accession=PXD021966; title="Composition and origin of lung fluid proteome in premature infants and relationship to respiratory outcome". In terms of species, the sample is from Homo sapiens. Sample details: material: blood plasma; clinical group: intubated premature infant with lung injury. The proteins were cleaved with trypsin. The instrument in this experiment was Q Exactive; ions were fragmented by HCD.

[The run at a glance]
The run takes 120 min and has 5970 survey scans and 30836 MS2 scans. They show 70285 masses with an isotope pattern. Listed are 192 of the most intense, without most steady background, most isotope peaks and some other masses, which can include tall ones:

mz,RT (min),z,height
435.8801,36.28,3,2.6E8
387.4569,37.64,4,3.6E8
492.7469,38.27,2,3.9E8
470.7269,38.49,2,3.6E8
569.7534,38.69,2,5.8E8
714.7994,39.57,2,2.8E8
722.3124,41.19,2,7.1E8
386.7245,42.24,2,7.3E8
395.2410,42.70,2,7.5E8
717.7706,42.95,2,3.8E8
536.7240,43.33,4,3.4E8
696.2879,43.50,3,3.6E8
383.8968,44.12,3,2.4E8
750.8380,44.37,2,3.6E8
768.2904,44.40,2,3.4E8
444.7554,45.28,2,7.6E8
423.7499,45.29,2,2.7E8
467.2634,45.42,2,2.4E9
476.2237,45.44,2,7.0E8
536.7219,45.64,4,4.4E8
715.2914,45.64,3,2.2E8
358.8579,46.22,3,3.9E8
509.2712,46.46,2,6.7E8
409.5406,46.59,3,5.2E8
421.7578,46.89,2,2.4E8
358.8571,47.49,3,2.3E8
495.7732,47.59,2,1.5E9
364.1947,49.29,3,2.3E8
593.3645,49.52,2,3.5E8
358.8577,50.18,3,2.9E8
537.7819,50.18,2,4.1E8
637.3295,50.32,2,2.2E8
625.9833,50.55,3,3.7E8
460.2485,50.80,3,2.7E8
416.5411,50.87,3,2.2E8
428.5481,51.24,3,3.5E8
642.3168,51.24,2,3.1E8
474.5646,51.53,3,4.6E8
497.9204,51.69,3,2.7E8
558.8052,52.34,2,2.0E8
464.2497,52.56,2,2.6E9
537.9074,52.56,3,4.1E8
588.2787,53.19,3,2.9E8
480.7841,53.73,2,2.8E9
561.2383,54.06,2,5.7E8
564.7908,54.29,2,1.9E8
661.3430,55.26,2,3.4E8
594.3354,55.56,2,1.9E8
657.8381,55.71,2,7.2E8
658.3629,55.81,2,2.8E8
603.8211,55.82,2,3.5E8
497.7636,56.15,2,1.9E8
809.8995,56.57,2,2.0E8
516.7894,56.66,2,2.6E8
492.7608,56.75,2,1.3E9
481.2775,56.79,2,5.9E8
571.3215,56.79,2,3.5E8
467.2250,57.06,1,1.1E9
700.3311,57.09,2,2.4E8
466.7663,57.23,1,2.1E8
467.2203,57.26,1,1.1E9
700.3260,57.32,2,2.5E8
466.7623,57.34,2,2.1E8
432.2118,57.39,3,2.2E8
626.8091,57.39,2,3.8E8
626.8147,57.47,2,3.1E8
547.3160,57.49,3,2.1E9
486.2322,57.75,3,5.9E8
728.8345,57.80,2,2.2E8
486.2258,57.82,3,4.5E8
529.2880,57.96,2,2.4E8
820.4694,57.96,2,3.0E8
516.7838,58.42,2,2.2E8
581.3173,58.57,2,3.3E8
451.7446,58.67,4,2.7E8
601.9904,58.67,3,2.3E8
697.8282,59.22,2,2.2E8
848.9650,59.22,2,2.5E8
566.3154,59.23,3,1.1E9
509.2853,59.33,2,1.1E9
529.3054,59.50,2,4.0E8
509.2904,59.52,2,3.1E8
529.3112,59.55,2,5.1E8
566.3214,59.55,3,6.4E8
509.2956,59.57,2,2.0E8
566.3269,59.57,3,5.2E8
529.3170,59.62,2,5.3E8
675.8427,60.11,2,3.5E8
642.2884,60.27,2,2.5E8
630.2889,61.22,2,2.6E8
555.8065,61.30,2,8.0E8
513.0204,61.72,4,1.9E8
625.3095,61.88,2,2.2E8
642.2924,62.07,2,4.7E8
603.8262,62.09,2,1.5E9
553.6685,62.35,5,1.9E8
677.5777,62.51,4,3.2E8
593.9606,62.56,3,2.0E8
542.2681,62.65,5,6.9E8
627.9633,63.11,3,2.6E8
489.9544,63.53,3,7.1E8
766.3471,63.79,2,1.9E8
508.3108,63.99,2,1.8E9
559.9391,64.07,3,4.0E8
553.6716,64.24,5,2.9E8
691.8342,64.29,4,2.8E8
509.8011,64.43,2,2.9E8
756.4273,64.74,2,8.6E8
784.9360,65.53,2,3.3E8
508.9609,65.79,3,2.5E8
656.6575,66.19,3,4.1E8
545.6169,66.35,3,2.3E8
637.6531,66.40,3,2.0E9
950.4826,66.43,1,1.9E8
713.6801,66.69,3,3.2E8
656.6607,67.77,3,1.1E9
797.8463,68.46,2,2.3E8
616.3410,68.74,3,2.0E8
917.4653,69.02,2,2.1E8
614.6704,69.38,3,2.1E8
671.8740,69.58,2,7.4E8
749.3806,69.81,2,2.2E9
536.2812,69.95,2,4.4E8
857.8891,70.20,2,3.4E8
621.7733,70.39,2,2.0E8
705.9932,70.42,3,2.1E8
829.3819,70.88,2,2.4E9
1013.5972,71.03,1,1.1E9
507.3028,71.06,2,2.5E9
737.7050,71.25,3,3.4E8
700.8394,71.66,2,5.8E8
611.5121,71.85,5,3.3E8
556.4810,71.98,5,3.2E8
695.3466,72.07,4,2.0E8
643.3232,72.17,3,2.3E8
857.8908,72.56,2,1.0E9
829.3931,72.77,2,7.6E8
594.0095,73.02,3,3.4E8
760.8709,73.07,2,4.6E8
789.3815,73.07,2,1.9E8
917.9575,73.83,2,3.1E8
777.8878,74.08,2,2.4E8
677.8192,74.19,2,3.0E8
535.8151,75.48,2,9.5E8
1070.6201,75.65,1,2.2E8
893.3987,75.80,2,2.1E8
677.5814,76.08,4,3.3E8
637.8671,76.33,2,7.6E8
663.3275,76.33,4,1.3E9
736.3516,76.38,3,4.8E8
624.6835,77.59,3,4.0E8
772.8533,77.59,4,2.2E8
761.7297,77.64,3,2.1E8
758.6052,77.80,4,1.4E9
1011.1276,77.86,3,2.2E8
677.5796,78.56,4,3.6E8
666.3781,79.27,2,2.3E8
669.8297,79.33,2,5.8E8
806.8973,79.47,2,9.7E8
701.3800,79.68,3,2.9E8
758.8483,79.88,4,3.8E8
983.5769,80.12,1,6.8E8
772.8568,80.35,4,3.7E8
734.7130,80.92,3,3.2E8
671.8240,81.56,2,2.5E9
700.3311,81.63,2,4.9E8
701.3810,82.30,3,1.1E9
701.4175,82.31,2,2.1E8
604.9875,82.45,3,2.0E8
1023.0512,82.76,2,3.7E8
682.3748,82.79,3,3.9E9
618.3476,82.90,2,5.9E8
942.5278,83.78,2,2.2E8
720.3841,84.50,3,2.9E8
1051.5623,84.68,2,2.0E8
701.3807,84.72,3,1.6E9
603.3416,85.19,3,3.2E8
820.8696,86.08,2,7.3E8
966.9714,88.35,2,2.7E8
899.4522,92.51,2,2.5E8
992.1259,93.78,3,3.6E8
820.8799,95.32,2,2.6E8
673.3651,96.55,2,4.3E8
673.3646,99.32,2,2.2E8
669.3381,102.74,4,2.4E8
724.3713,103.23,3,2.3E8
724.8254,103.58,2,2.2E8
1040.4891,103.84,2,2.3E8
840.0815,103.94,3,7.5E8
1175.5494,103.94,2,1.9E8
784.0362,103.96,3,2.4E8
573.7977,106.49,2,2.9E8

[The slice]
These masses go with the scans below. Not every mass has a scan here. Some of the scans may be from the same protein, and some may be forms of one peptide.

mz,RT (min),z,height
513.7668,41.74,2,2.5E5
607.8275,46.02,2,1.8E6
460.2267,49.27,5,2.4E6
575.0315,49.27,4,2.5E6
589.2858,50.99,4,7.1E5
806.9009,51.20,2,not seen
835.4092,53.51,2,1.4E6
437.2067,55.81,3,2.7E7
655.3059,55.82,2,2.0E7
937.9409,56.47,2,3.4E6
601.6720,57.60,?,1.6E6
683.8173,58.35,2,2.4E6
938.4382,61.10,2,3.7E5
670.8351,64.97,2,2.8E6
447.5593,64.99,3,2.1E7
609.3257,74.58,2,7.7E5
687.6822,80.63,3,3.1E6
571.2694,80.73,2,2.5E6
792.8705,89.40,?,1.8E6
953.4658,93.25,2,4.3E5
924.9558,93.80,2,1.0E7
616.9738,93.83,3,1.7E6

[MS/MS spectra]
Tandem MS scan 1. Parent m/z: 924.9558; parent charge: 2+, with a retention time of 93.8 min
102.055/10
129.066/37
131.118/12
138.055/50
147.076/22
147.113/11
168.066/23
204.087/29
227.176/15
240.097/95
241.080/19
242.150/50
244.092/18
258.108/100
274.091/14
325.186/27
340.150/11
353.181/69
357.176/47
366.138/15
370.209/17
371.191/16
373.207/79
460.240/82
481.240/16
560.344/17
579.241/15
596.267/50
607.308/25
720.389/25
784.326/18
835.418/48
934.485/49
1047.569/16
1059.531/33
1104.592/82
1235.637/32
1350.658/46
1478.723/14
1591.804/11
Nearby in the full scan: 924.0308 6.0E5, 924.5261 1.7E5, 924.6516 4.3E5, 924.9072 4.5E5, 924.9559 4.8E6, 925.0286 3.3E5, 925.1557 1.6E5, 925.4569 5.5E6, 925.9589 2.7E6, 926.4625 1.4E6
Proposed sequence: EQLQDMGLVDLFSPEK (firm, 99%)
Annotation: 102.055 = a1 | 147.113 = y1 | 240.097 = b2-H2O | 241.080 = b2-NH3 | 242.150 = internal QL | 244.092 = internal QD | 258.108 = b2 | 353.181 = b3-H2O | 357.176 = internal LQD | 370.209 = internal QLQ | 371.191 = b3 | 373.207 = y3 | 460.240 = y4 | 481.240 = b4-H2O | 596.267 = b5-H2O | 607.308 = y5 | 720.389 = y6 | 784.326 = b7-H2O | 835.418 = y7 | 934.485 = y8 | 1047.569 = y9 | 1104.592 = y10 | 1235.637 = y11 | 1350.658 = y12 | 1478.723 = y13 | 1591.804 = y14

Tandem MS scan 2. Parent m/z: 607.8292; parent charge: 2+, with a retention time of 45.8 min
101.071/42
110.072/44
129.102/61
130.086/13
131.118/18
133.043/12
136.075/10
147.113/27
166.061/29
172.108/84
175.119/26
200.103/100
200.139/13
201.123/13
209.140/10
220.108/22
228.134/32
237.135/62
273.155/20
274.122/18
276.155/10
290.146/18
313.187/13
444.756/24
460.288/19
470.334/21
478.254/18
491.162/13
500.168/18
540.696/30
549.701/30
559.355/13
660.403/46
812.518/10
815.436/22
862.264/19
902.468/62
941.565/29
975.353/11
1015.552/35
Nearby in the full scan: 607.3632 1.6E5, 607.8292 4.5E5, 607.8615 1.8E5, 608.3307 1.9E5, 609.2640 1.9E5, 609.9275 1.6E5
Proposed sequence: (cam)-AAISGENAGLVR (speculative, 35%); else none of these (fair, 65%)
Annotation: 101.071 = a1 | 172.108 = a2 | 175.119 = y1 | 200.103 = b2 | 313.187 = b3 | 815.436 = y8 | 902.468 = y9 | 1015.552 = y10

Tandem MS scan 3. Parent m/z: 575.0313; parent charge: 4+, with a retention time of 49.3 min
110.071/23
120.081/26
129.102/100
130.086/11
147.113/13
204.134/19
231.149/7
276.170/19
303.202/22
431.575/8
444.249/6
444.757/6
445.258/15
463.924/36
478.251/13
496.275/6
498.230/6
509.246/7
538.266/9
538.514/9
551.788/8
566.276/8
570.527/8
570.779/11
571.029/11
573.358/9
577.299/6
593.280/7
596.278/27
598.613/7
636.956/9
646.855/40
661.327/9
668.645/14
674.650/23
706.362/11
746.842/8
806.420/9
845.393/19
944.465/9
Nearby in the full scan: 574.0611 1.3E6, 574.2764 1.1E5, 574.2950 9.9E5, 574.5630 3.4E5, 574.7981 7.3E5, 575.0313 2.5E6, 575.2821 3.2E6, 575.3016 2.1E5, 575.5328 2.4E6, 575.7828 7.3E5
Proposed sequence: FKLDDDLEHQGGHVLDHGHK (good, 90%)
Annotation: 110.071 = immonium H | 120.081 = immonium F | 129.102 = y1-H2O | 130.086 = y1-NH3 | 147.113 = y1 | 276.170 = b2 | 478.251 = y4 | 498.230 = b13+++ | 538.266 = y19++++ | 538.514 = y19++++ isotope | 570.527 = precursor-H2O++++ | 570.779 = precursor-NH3++++ | 571.029 = precursor-NH3++++ isotope | 593.280 = y5 | 598.613 = y16+++ | 636.956 = y17+++ | 661.327 = y12++ | 674.650 = y18+++ | 706.362 = y6 | 746.842 = b13++

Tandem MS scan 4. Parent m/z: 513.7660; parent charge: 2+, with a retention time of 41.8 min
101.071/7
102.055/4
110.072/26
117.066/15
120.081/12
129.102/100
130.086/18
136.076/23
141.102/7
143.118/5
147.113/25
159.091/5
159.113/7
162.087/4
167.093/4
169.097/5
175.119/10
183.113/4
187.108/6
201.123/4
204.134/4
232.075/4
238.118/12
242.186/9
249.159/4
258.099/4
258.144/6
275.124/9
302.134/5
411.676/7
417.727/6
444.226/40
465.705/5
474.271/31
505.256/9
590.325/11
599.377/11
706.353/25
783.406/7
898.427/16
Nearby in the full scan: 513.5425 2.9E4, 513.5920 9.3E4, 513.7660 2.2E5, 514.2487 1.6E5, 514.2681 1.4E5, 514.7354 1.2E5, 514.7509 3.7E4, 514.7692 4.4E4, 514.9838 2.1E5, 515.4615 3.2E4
Proposed sequence: KDYWSTVK (fair, 80%); else none of these (speculative, 20%)
Annotation: 129.102 = y1-H2O | 130.086 = y1-NH3 | 136.076 = immonium Y | 147.113 = y1 | 159.091 = immonium W | 505.256 = precursor-NH3++ | 783.406 = y6 | 898.427 = y7

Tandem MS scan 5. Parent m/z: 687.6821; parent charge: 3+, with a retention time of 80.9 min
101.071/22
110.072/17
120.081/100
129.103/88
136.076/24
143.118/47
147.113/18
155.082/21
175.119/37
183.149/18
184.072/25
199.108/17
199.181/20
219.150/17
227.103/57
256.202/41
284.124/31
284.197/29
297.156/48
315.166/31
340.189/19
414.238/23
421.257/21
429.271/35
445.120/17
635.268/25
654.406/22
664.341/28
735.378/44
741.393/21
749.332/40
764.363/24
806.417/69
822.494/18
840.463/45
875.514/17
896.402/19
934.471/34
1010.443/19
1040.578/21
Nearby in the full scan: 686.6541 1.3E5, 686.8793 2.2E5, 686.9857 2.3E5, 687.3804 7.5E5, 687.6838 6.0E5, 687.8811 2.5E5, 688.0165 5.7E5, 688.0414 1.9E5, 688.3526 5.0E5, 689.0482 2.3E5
Proposed sequence: (cam)-GSLVQASEANLQAAQDFVR (tentative, 40%); else none of these (tentative, 60%)
Annotation: 101.071 = immonium Q | 120.081 = immonium F | 175.119 = y1 | 184.072 = b2-H2O | 297.156 = b3-H2O | 315.166 = b3 | 414.238 = b4 | 421.257 = y3 | 664.341 = y5 | 735.378 = y6 | 806.417 = y7 | 934.471 = y8

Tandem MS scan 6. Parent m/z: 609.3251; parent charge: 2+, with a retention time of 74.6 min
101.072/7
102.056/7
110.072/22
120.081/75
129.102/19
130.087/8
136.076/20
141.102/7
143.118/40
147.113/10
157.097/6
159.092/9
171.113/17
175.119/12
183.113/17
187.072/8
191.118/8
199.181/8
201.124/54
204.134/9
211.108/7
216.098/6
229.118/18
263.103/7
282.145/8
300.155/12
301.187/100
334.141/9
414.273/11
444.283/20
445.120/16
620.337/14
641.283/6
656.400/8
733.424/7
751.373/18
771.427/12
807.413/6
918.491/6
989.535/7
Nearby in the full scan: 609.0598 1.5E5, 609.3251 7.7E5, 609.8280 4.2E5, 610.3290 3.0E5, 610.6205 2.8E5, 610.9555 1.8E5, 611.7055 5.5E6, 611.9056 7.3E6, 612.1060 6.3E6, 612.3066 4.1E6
Proposed sequence: unknown

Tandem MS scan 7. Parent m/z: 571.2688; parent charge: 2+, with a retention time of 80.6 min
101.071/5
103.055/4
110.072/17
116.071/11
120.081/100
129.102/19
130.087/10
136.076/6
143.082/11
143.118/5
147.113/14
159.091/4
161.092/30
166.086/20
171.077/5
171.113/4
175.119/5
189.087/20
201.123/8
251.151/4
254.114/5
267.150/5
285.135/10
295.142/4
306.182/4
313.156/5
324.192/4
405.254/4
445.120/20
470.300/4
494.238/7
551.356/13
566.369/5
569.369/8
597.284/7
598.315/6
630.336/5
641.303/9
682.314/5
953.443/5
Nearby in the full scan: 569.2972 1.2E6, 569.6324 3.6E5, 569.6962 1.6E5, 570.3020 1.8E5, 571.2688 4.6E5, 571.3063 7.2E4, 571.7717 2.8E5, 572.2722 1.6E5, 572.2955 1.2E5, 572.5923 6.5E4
Proposed sequence: TSDQIHFFF (firm, 99%)
Annotation: 101.071 = immonium Q | 110.072 = immonium H | 120.081 = immonium F | 161.092 = a2 | 166.086 = y1 | 171.077 = b2-H2O | 189.087 = b2 | 251.151 = internal IH | 285.135 = internal HF | 295.142 = y2-H2O | 313.156 = y2 | 494.238 = internal DQIH | 597.284 = y4 | 682.314 = b6 | 953.443 = y7

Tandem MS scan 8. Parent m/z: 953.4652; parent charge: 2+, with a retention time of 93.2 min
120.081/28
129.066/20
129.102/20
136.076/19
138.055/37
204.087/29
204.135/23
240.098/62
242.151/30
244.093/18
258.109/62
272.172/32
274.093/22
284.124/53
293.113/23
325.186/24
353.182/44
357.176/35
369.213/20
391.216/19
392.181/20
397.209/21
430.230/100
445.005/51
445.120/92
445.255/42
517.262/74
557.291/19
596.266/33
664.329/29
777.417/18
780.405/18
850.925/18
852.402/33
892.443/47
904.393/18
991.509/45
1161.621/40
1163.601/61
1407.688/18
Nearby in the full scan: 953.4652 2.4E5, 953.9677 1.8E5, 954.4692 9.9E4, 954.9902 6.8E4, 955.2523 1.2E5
Relative to scan 1, this peptide measures about 57.02 Da heavier. Shared peaks include that scan's b2. Moved by the same mass: that scan's y3 to 430.230, y4 to 517.262, y5 to 664.329, y6 to 777.417, y7 to 892.443.
Proposed sequence: EQLQDMGLVDLFSPE(cam)K (tentative, 60%); else EQLQDMGLVDLFSPEK(cam) (speculative, 10%); else none of these (speculative, 30%)
Too few site-determining ions to place the modification firmly.
Annotation under the best match: 120.081 = immonium F | 129.102 = y1-H2O | 240.098 = b2-H2O | 242.151 = internal QL | 244.093 = internal QD | 258.109 = b2 | 284.124 = internal PE(cam) | 353.182 = b3-H2O | 357.176 = internal LQD | 430.230 = y3 | 517.262 = y4 | 596.266 = b5-H2O | 664.329 = y5 | 777.417 = y6 | 892.443 = y7 | 991.509 = y8 | 1161.621 = y10 | 1407.688 = y12

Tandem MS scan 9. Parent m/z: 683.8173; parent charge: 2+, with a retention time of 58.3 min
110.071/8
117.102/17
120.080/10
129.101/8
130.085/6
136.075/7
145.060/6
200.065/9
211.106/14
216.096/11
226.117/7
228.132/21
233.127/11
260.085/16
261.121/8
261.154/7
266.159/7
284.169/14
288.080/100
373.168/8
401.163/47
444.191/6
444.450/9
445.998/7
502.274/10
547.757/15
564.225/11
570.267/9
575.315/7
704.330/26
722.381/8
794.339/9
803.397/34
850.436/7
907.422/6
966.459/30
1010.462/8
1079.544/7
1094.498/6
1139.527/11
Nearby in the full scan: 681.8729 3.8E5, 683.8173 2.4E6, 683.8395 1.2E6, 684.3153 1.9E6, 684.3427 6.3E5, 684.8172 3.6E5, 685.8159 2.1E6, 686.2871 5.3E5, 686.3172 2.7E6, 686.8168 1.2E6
Proposed sequence: (cam)-DDLYVSDAFHK (fair, 65%); else DD(cam)LYVSDAFHK (speculative, 5%); else D(cam)DLYVSDAFHK (speculative, 5%); else none of these (speculative, 25%)
Too few site-determining ions to place the modification firmly.
Annotation under the best match: 110.071 = immonium H | 120.080 = immonium F | 129.101 = y1-H2O | 130.085 = y1-NH3 | 136.075 = immonium Y | 145.060 = a1 | 260.085 = a2 | 266.159 = y2-H2O | 284.169 = y2 | 288.080 = b2 | 373.168 = a3 | 401.163 = b3 | 502.274 = y4 | 564.225 = b4 | 704.330 = y6 | 803.397 = y7 | 966.459 = y8 | 1079.544 = y9

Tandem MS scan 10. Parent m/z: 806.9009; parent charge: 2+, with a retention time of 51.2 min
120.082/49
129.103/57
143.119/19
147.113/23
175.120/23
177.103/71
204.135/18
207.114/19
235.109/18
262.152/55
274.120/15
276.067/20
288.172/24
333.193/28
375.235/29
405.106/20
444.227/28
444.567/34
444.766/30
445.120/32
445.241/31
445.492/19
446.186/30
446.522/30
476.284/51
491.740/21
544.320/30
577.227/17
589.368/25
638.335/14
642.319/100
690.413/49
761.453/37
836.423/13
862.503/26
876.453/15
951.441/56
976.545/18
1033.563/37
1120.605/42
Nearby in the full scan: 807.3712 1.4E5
Proposed sequence: FSGSNSGNTATLTISR (firm, 99%)
Annotation: 120.082 = immonium F | 175.120 = y1 | 207.114 = a2 | 235.109 = b2 | 262.152 = y2 | 274.120 = b3-H2O | 375.235 = y3 | 476.284 = y4 | 589.368 = y5 | 690.413 = y6 | 761.453 = y7 | 862.503 = y8 | 976.545 = y9 | 1033.563 = y10 | 1120.605 = y11

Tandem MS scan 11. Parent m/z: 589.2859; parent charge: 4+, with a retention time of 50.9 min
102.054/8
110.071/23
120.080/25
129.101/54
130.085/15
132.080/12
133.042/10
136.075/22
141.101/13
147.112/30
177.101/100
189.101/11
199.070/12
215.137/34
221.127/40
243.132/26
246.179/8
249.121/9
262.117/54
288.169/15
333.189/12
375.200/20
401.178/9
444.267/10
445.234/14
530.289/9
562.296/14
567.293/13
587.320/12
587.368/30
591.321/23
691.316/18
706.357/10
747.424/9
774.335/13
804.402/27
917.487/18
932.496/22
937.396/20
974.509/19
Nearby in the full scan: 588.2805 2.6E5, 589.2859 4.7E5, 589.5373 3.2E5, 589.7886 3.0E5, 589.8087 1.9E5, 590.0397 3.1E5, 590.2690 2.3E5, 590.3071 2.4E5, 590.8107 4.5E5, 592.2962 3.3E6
Proposed sequence: (cam)-FKLDDDLEHQGGHVLDHGHK (speculative, 35%); else none of these (fair, 65%)
Annotation: 102.054 = immonium E | 110.071 = immonium H | 120.080 = immonium F | 129.101 = y1-H2O | 130.085 = y1-NH3 | 147.112 = y1 | 177.101 = a1 | 333.189 = b2 | 706.357 = y6 | 774.335 = b6-NH3

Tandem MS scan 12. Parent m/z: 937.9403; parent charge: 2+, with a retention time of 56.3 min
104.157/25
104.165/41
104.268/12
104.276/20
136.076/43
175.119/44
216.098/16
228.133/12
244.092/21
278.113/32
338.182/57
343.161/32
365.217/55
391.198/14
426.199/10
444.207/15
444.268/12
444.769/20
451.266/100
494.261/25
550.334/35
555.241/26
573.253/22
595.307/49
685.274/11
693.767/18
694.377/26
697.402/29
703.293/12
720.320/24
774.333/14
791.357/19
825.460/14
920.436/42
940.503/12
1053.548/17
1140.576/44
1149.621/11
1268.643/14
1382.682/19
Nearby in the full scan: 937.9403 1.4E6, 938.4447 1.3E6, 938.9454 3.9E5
Proposed sequence: YNSQNQSNNQFVLYR (firm, 99%)
Annotation: 136.076 = immonium Y | 175.119 = y1 | 216.098 = internal SQ | 278.113 = b2 | 338.182 = y2 | 451.266 = y3 | 550.334 = y4 | 697.402 = y5 | 825.460 = y6 | 1053.548 = y8 | 1140.576 = y9 | 1268.643 = y10 | 1382.682 = y11

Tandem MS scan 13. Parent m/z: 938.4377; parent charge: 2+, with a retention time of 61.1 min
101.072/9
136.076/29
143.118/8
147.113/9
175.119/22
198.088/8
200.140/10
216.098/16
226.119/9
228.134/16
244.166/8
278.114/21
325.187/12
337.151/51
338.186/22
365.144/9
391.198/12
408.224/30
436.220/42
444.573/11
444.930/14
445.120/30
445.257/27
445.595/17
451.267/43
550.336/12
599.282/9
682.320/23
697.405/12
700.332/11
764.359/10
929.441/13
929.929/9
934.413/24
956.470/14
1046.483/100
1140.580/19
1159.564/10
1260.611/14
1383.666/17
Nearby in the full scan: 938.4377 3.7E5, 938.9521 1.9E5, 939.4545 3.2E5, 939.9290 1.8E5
Compared with scan 12, this peptide measures about 0.99 Da heavier. Recurring here: scan 12's b2, y1, y2, y3, y4, y5 and y9. Moved by the same mass: scan 12's y11 to 1383.666.
Proposed sequence: YNSQN(deam)QSNNQFVLYR (fair, 80%); else YNSQNQ(deam)SNNQFVLYR (speculative, 15%)
Too few site-determining ions to place the modification firmly.
Annotation under the best match: 101.072 = immonium Q | 136.076 = immonium Y | 175.119 = y1 | 278.114 = b2 | 337.151 = a3 | 338.186 = y2 | 365.144 = b3 | 451.267 = y3 | 550.336 = y4 | 697.405 = y5 | 929.929 = precursor-NH3++ | 1140.580 = y9 | 1383.666 = y11

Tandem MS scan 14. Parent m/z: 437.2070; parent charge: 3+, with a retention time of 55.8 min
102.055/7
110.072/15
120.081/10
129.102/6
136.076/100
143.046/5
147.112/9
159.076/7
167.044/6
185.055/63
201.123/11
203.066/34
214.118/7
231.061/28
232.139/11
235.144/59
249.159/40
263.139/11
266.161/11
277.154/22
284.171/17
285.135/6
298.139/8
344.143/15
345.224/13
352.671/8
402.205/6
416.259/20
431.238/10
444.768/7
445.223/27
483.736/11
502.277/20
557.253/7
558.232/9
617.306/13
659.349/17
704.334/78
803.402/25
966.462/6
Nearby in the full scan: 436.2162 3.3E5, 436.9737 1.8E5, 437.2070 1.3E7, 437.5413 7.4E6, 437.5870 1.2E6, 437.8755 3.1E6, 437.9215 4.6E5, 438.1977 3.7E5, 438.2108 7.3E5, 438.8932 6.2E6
Proposed sequence: DDLYVSDAFHK (firm, 99%)
Annotation: 110.072 = immonium H | 120.081 = immonium F | 129.102 = y1-H2O | 136.076 = immonium Y | 147.112 = y1 | 203.066 = a2 | 231.061 = b2 | 235.144 = internal YV-CO | 249.159 = internal LY-CO | 263.139 = internal YV | 266.161 = y2-H2O | 277.154 = internal LY | 284.171 = y2 | 285.135 = internal FH | 344.143 = b3 | 352.671 = y6++ | 402.205 = y7++ | 431.238 = y3 | 483.736 = y8++ | 502.277 = y4 | 617.306 = y5 | 704.334 = y6 | 803.402 = y7 | 966.462 = y8

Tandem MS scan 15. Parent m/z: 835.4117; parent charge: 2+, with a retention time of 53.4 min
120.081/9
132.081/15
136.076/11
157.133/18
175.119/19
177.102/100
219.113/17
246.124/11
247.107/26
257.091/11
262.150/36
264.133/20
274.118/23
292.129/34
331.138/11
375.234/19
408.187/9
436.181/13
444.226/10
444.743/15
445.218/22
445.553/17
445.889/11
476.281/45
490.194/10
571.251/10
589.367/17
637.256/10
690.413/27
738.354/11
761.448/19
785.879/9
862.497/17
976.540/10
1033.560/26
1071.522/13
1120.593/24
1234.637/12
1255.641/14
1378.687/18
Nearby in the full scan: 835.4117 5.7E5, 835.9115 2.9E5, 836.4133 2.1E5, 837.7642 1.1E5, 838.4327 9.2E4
Relative to scan 10, this peptide measures about 57.02 Da heavier. The peaks in common include that scan's y4, y5, y6, y7, y8, y9, y10 and y11. Shifted by that mass: scan 10's b2 to 292.129.
Proposed sequence: (cam)-FSGSNSGNTATLTISR (fair, 70%); else none of these (speculative, 30%)
Annotation: 120.081 = immonium F | 175.119 = y1 | 177.102 = a1 | 262.150 = y2 | 264.133 = a2 | 274.118 = b2-H2O | 292.129 = b2 | 331.138 = b3-H2O | 375.234 = y3 | 408.187 = a4 | 436.181 = b4 | 476.281 = y4 | 589.367 = y5 | 637.256 = b6 | 690.413 = y6 | 761.448 = y7 | 862.497 = y8 | 976.540 = y9 | 1033.560 = y10 | 1120.593 = y11 | 1234.637 = y12 | 1378.687 = y14

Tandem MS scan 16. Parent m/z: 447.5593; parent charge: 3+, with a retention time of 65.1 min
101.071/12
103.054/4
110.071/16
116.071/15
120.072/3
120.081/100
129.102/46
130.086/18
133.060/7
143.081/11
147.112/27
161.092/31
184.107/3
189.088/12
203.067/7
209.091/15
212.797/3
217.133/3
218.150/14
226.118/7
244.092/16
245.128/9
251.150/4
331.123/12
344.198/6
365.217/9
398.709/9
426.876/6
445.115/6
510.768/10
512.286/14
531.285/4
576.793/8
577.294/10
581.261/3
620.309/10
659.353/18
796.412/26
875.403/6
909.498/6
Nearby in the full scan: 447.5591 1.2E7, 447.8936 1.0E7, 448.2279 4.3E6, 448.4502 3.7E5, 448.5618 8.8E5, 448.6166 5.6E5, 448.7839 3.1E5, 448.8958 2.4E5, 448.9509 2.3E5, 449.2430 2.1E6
Against scan 7, this peptide measures about 199.13 Da heavier. Recurring here: scan 7's b2. Shifted by that mass: that scan's y1 to 365.217 (y3 here), y2 to 512.286 (y4 here), y4 to 796.412 (y6 here).
Proposed sequence: TSDQIHFFFAK (firm, 99%)
Annotation: 101.071 = immonium Q | 110.071 = immonium H | 120.081 = immonium F | 129.102 = y1-H2O | 130.086 = y1-NH3 | 147.112 = y1 | 161.092 = a2 | 189.088 = b2 | 203.067 = internal SD | 218.150 = y2 | 244.092 = internal DQ | 251.150 = internal IH | 331.123 = internal SDQ | 365.217 = y3 | 398.709 = y6++ | 510.768 = y8-NH3++ | 512.286 = y4 | 576.793 = y9++ | 577.294 = y9++ isotope | 620.309 = y10++ | 659.353 = y5 | 796.412 = y6 | 909.498 = y7

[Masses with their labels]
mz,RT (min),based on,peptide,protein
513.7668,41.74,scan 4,KDYWSTVK (uncertain),"APOC3, if the peptide is right"
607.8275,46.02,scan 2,(cam)-AAISGENAGLVR (only a guess),"ITIH1, if the peptide is right"
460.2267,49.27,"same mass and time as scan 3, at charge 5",FKLDDDLEHQGGHVLDHGHK,KNG1
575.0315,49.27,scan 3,FKLDDDLEHQGGHVLDHGHK,KNG1
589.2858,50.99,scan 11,(cam)-FKLDDDLEHQGGHVLDHGHK (only a guess),"KNG1, if the peptide is right"
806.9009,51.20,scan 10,FSGSNSGNTATLTISR,IGLV3-9 (or a close relative)
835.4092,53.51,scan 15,(cam)-FSGSNSGNTATLTISR (uncertain),"IGLV3-9 (or a close relative), if the peptide is right"
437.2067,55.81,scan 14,DDLYVSDAFHK,SERPINC1
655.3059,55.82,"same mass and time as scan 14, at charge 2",DDLYVSDAFHK,SERPINC1
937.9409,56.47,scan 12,YNSQNQSNNQFVLYR,KNG1
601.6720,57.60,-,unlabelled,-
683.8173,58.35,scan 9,(cam)-DDLYVSDAFHK (uncertain),"SERPINC1, if the peptide is right"
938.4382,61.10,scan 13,YNSQN(deam)QSNNQFVLYR (site uncertain),KNG1
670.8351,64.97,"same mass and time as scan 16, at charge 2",TSDQIHFFFAK,SERPINC1
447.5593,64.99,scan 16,TSDQIHFFFAK,SERPINC1
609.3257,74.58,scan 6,unlabelled,-
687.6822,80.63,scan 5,(cam)-GSLVQASEANLQAAQDFVR (only a guess),"ITIH1, if the peptide is right"
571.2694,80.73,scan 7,TSDQIHFFF,SERPINC1
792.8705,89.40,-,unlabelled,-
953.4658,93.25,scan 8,EQLQDMGLVDLFSPE(cam)K (uncertain),"SERPINC1, if the peptide is right"
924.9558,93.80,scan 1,EQLQDMGLVDLFSPEK,SERPINC1
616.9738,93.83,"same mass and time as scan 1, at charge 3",EQLQDMGLVDLFSPEK,SERPINC1

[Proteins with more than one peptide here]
- Scans 1, 7, 14 and 16: 4 peptides of Antithrombin-III (SERPINC1, P01008). These scans cover residues 147-157, 365-380 and 392-402 of its 464 residues. Scans 8 and 9 may belong here too.
- Scans 3, 12 and 13: 2 peptides of Kininogen-1 (KNG1, P01042). These scans cover residues 44-58 and 477-496 of its 644 residues. Scan 11 may belong here too.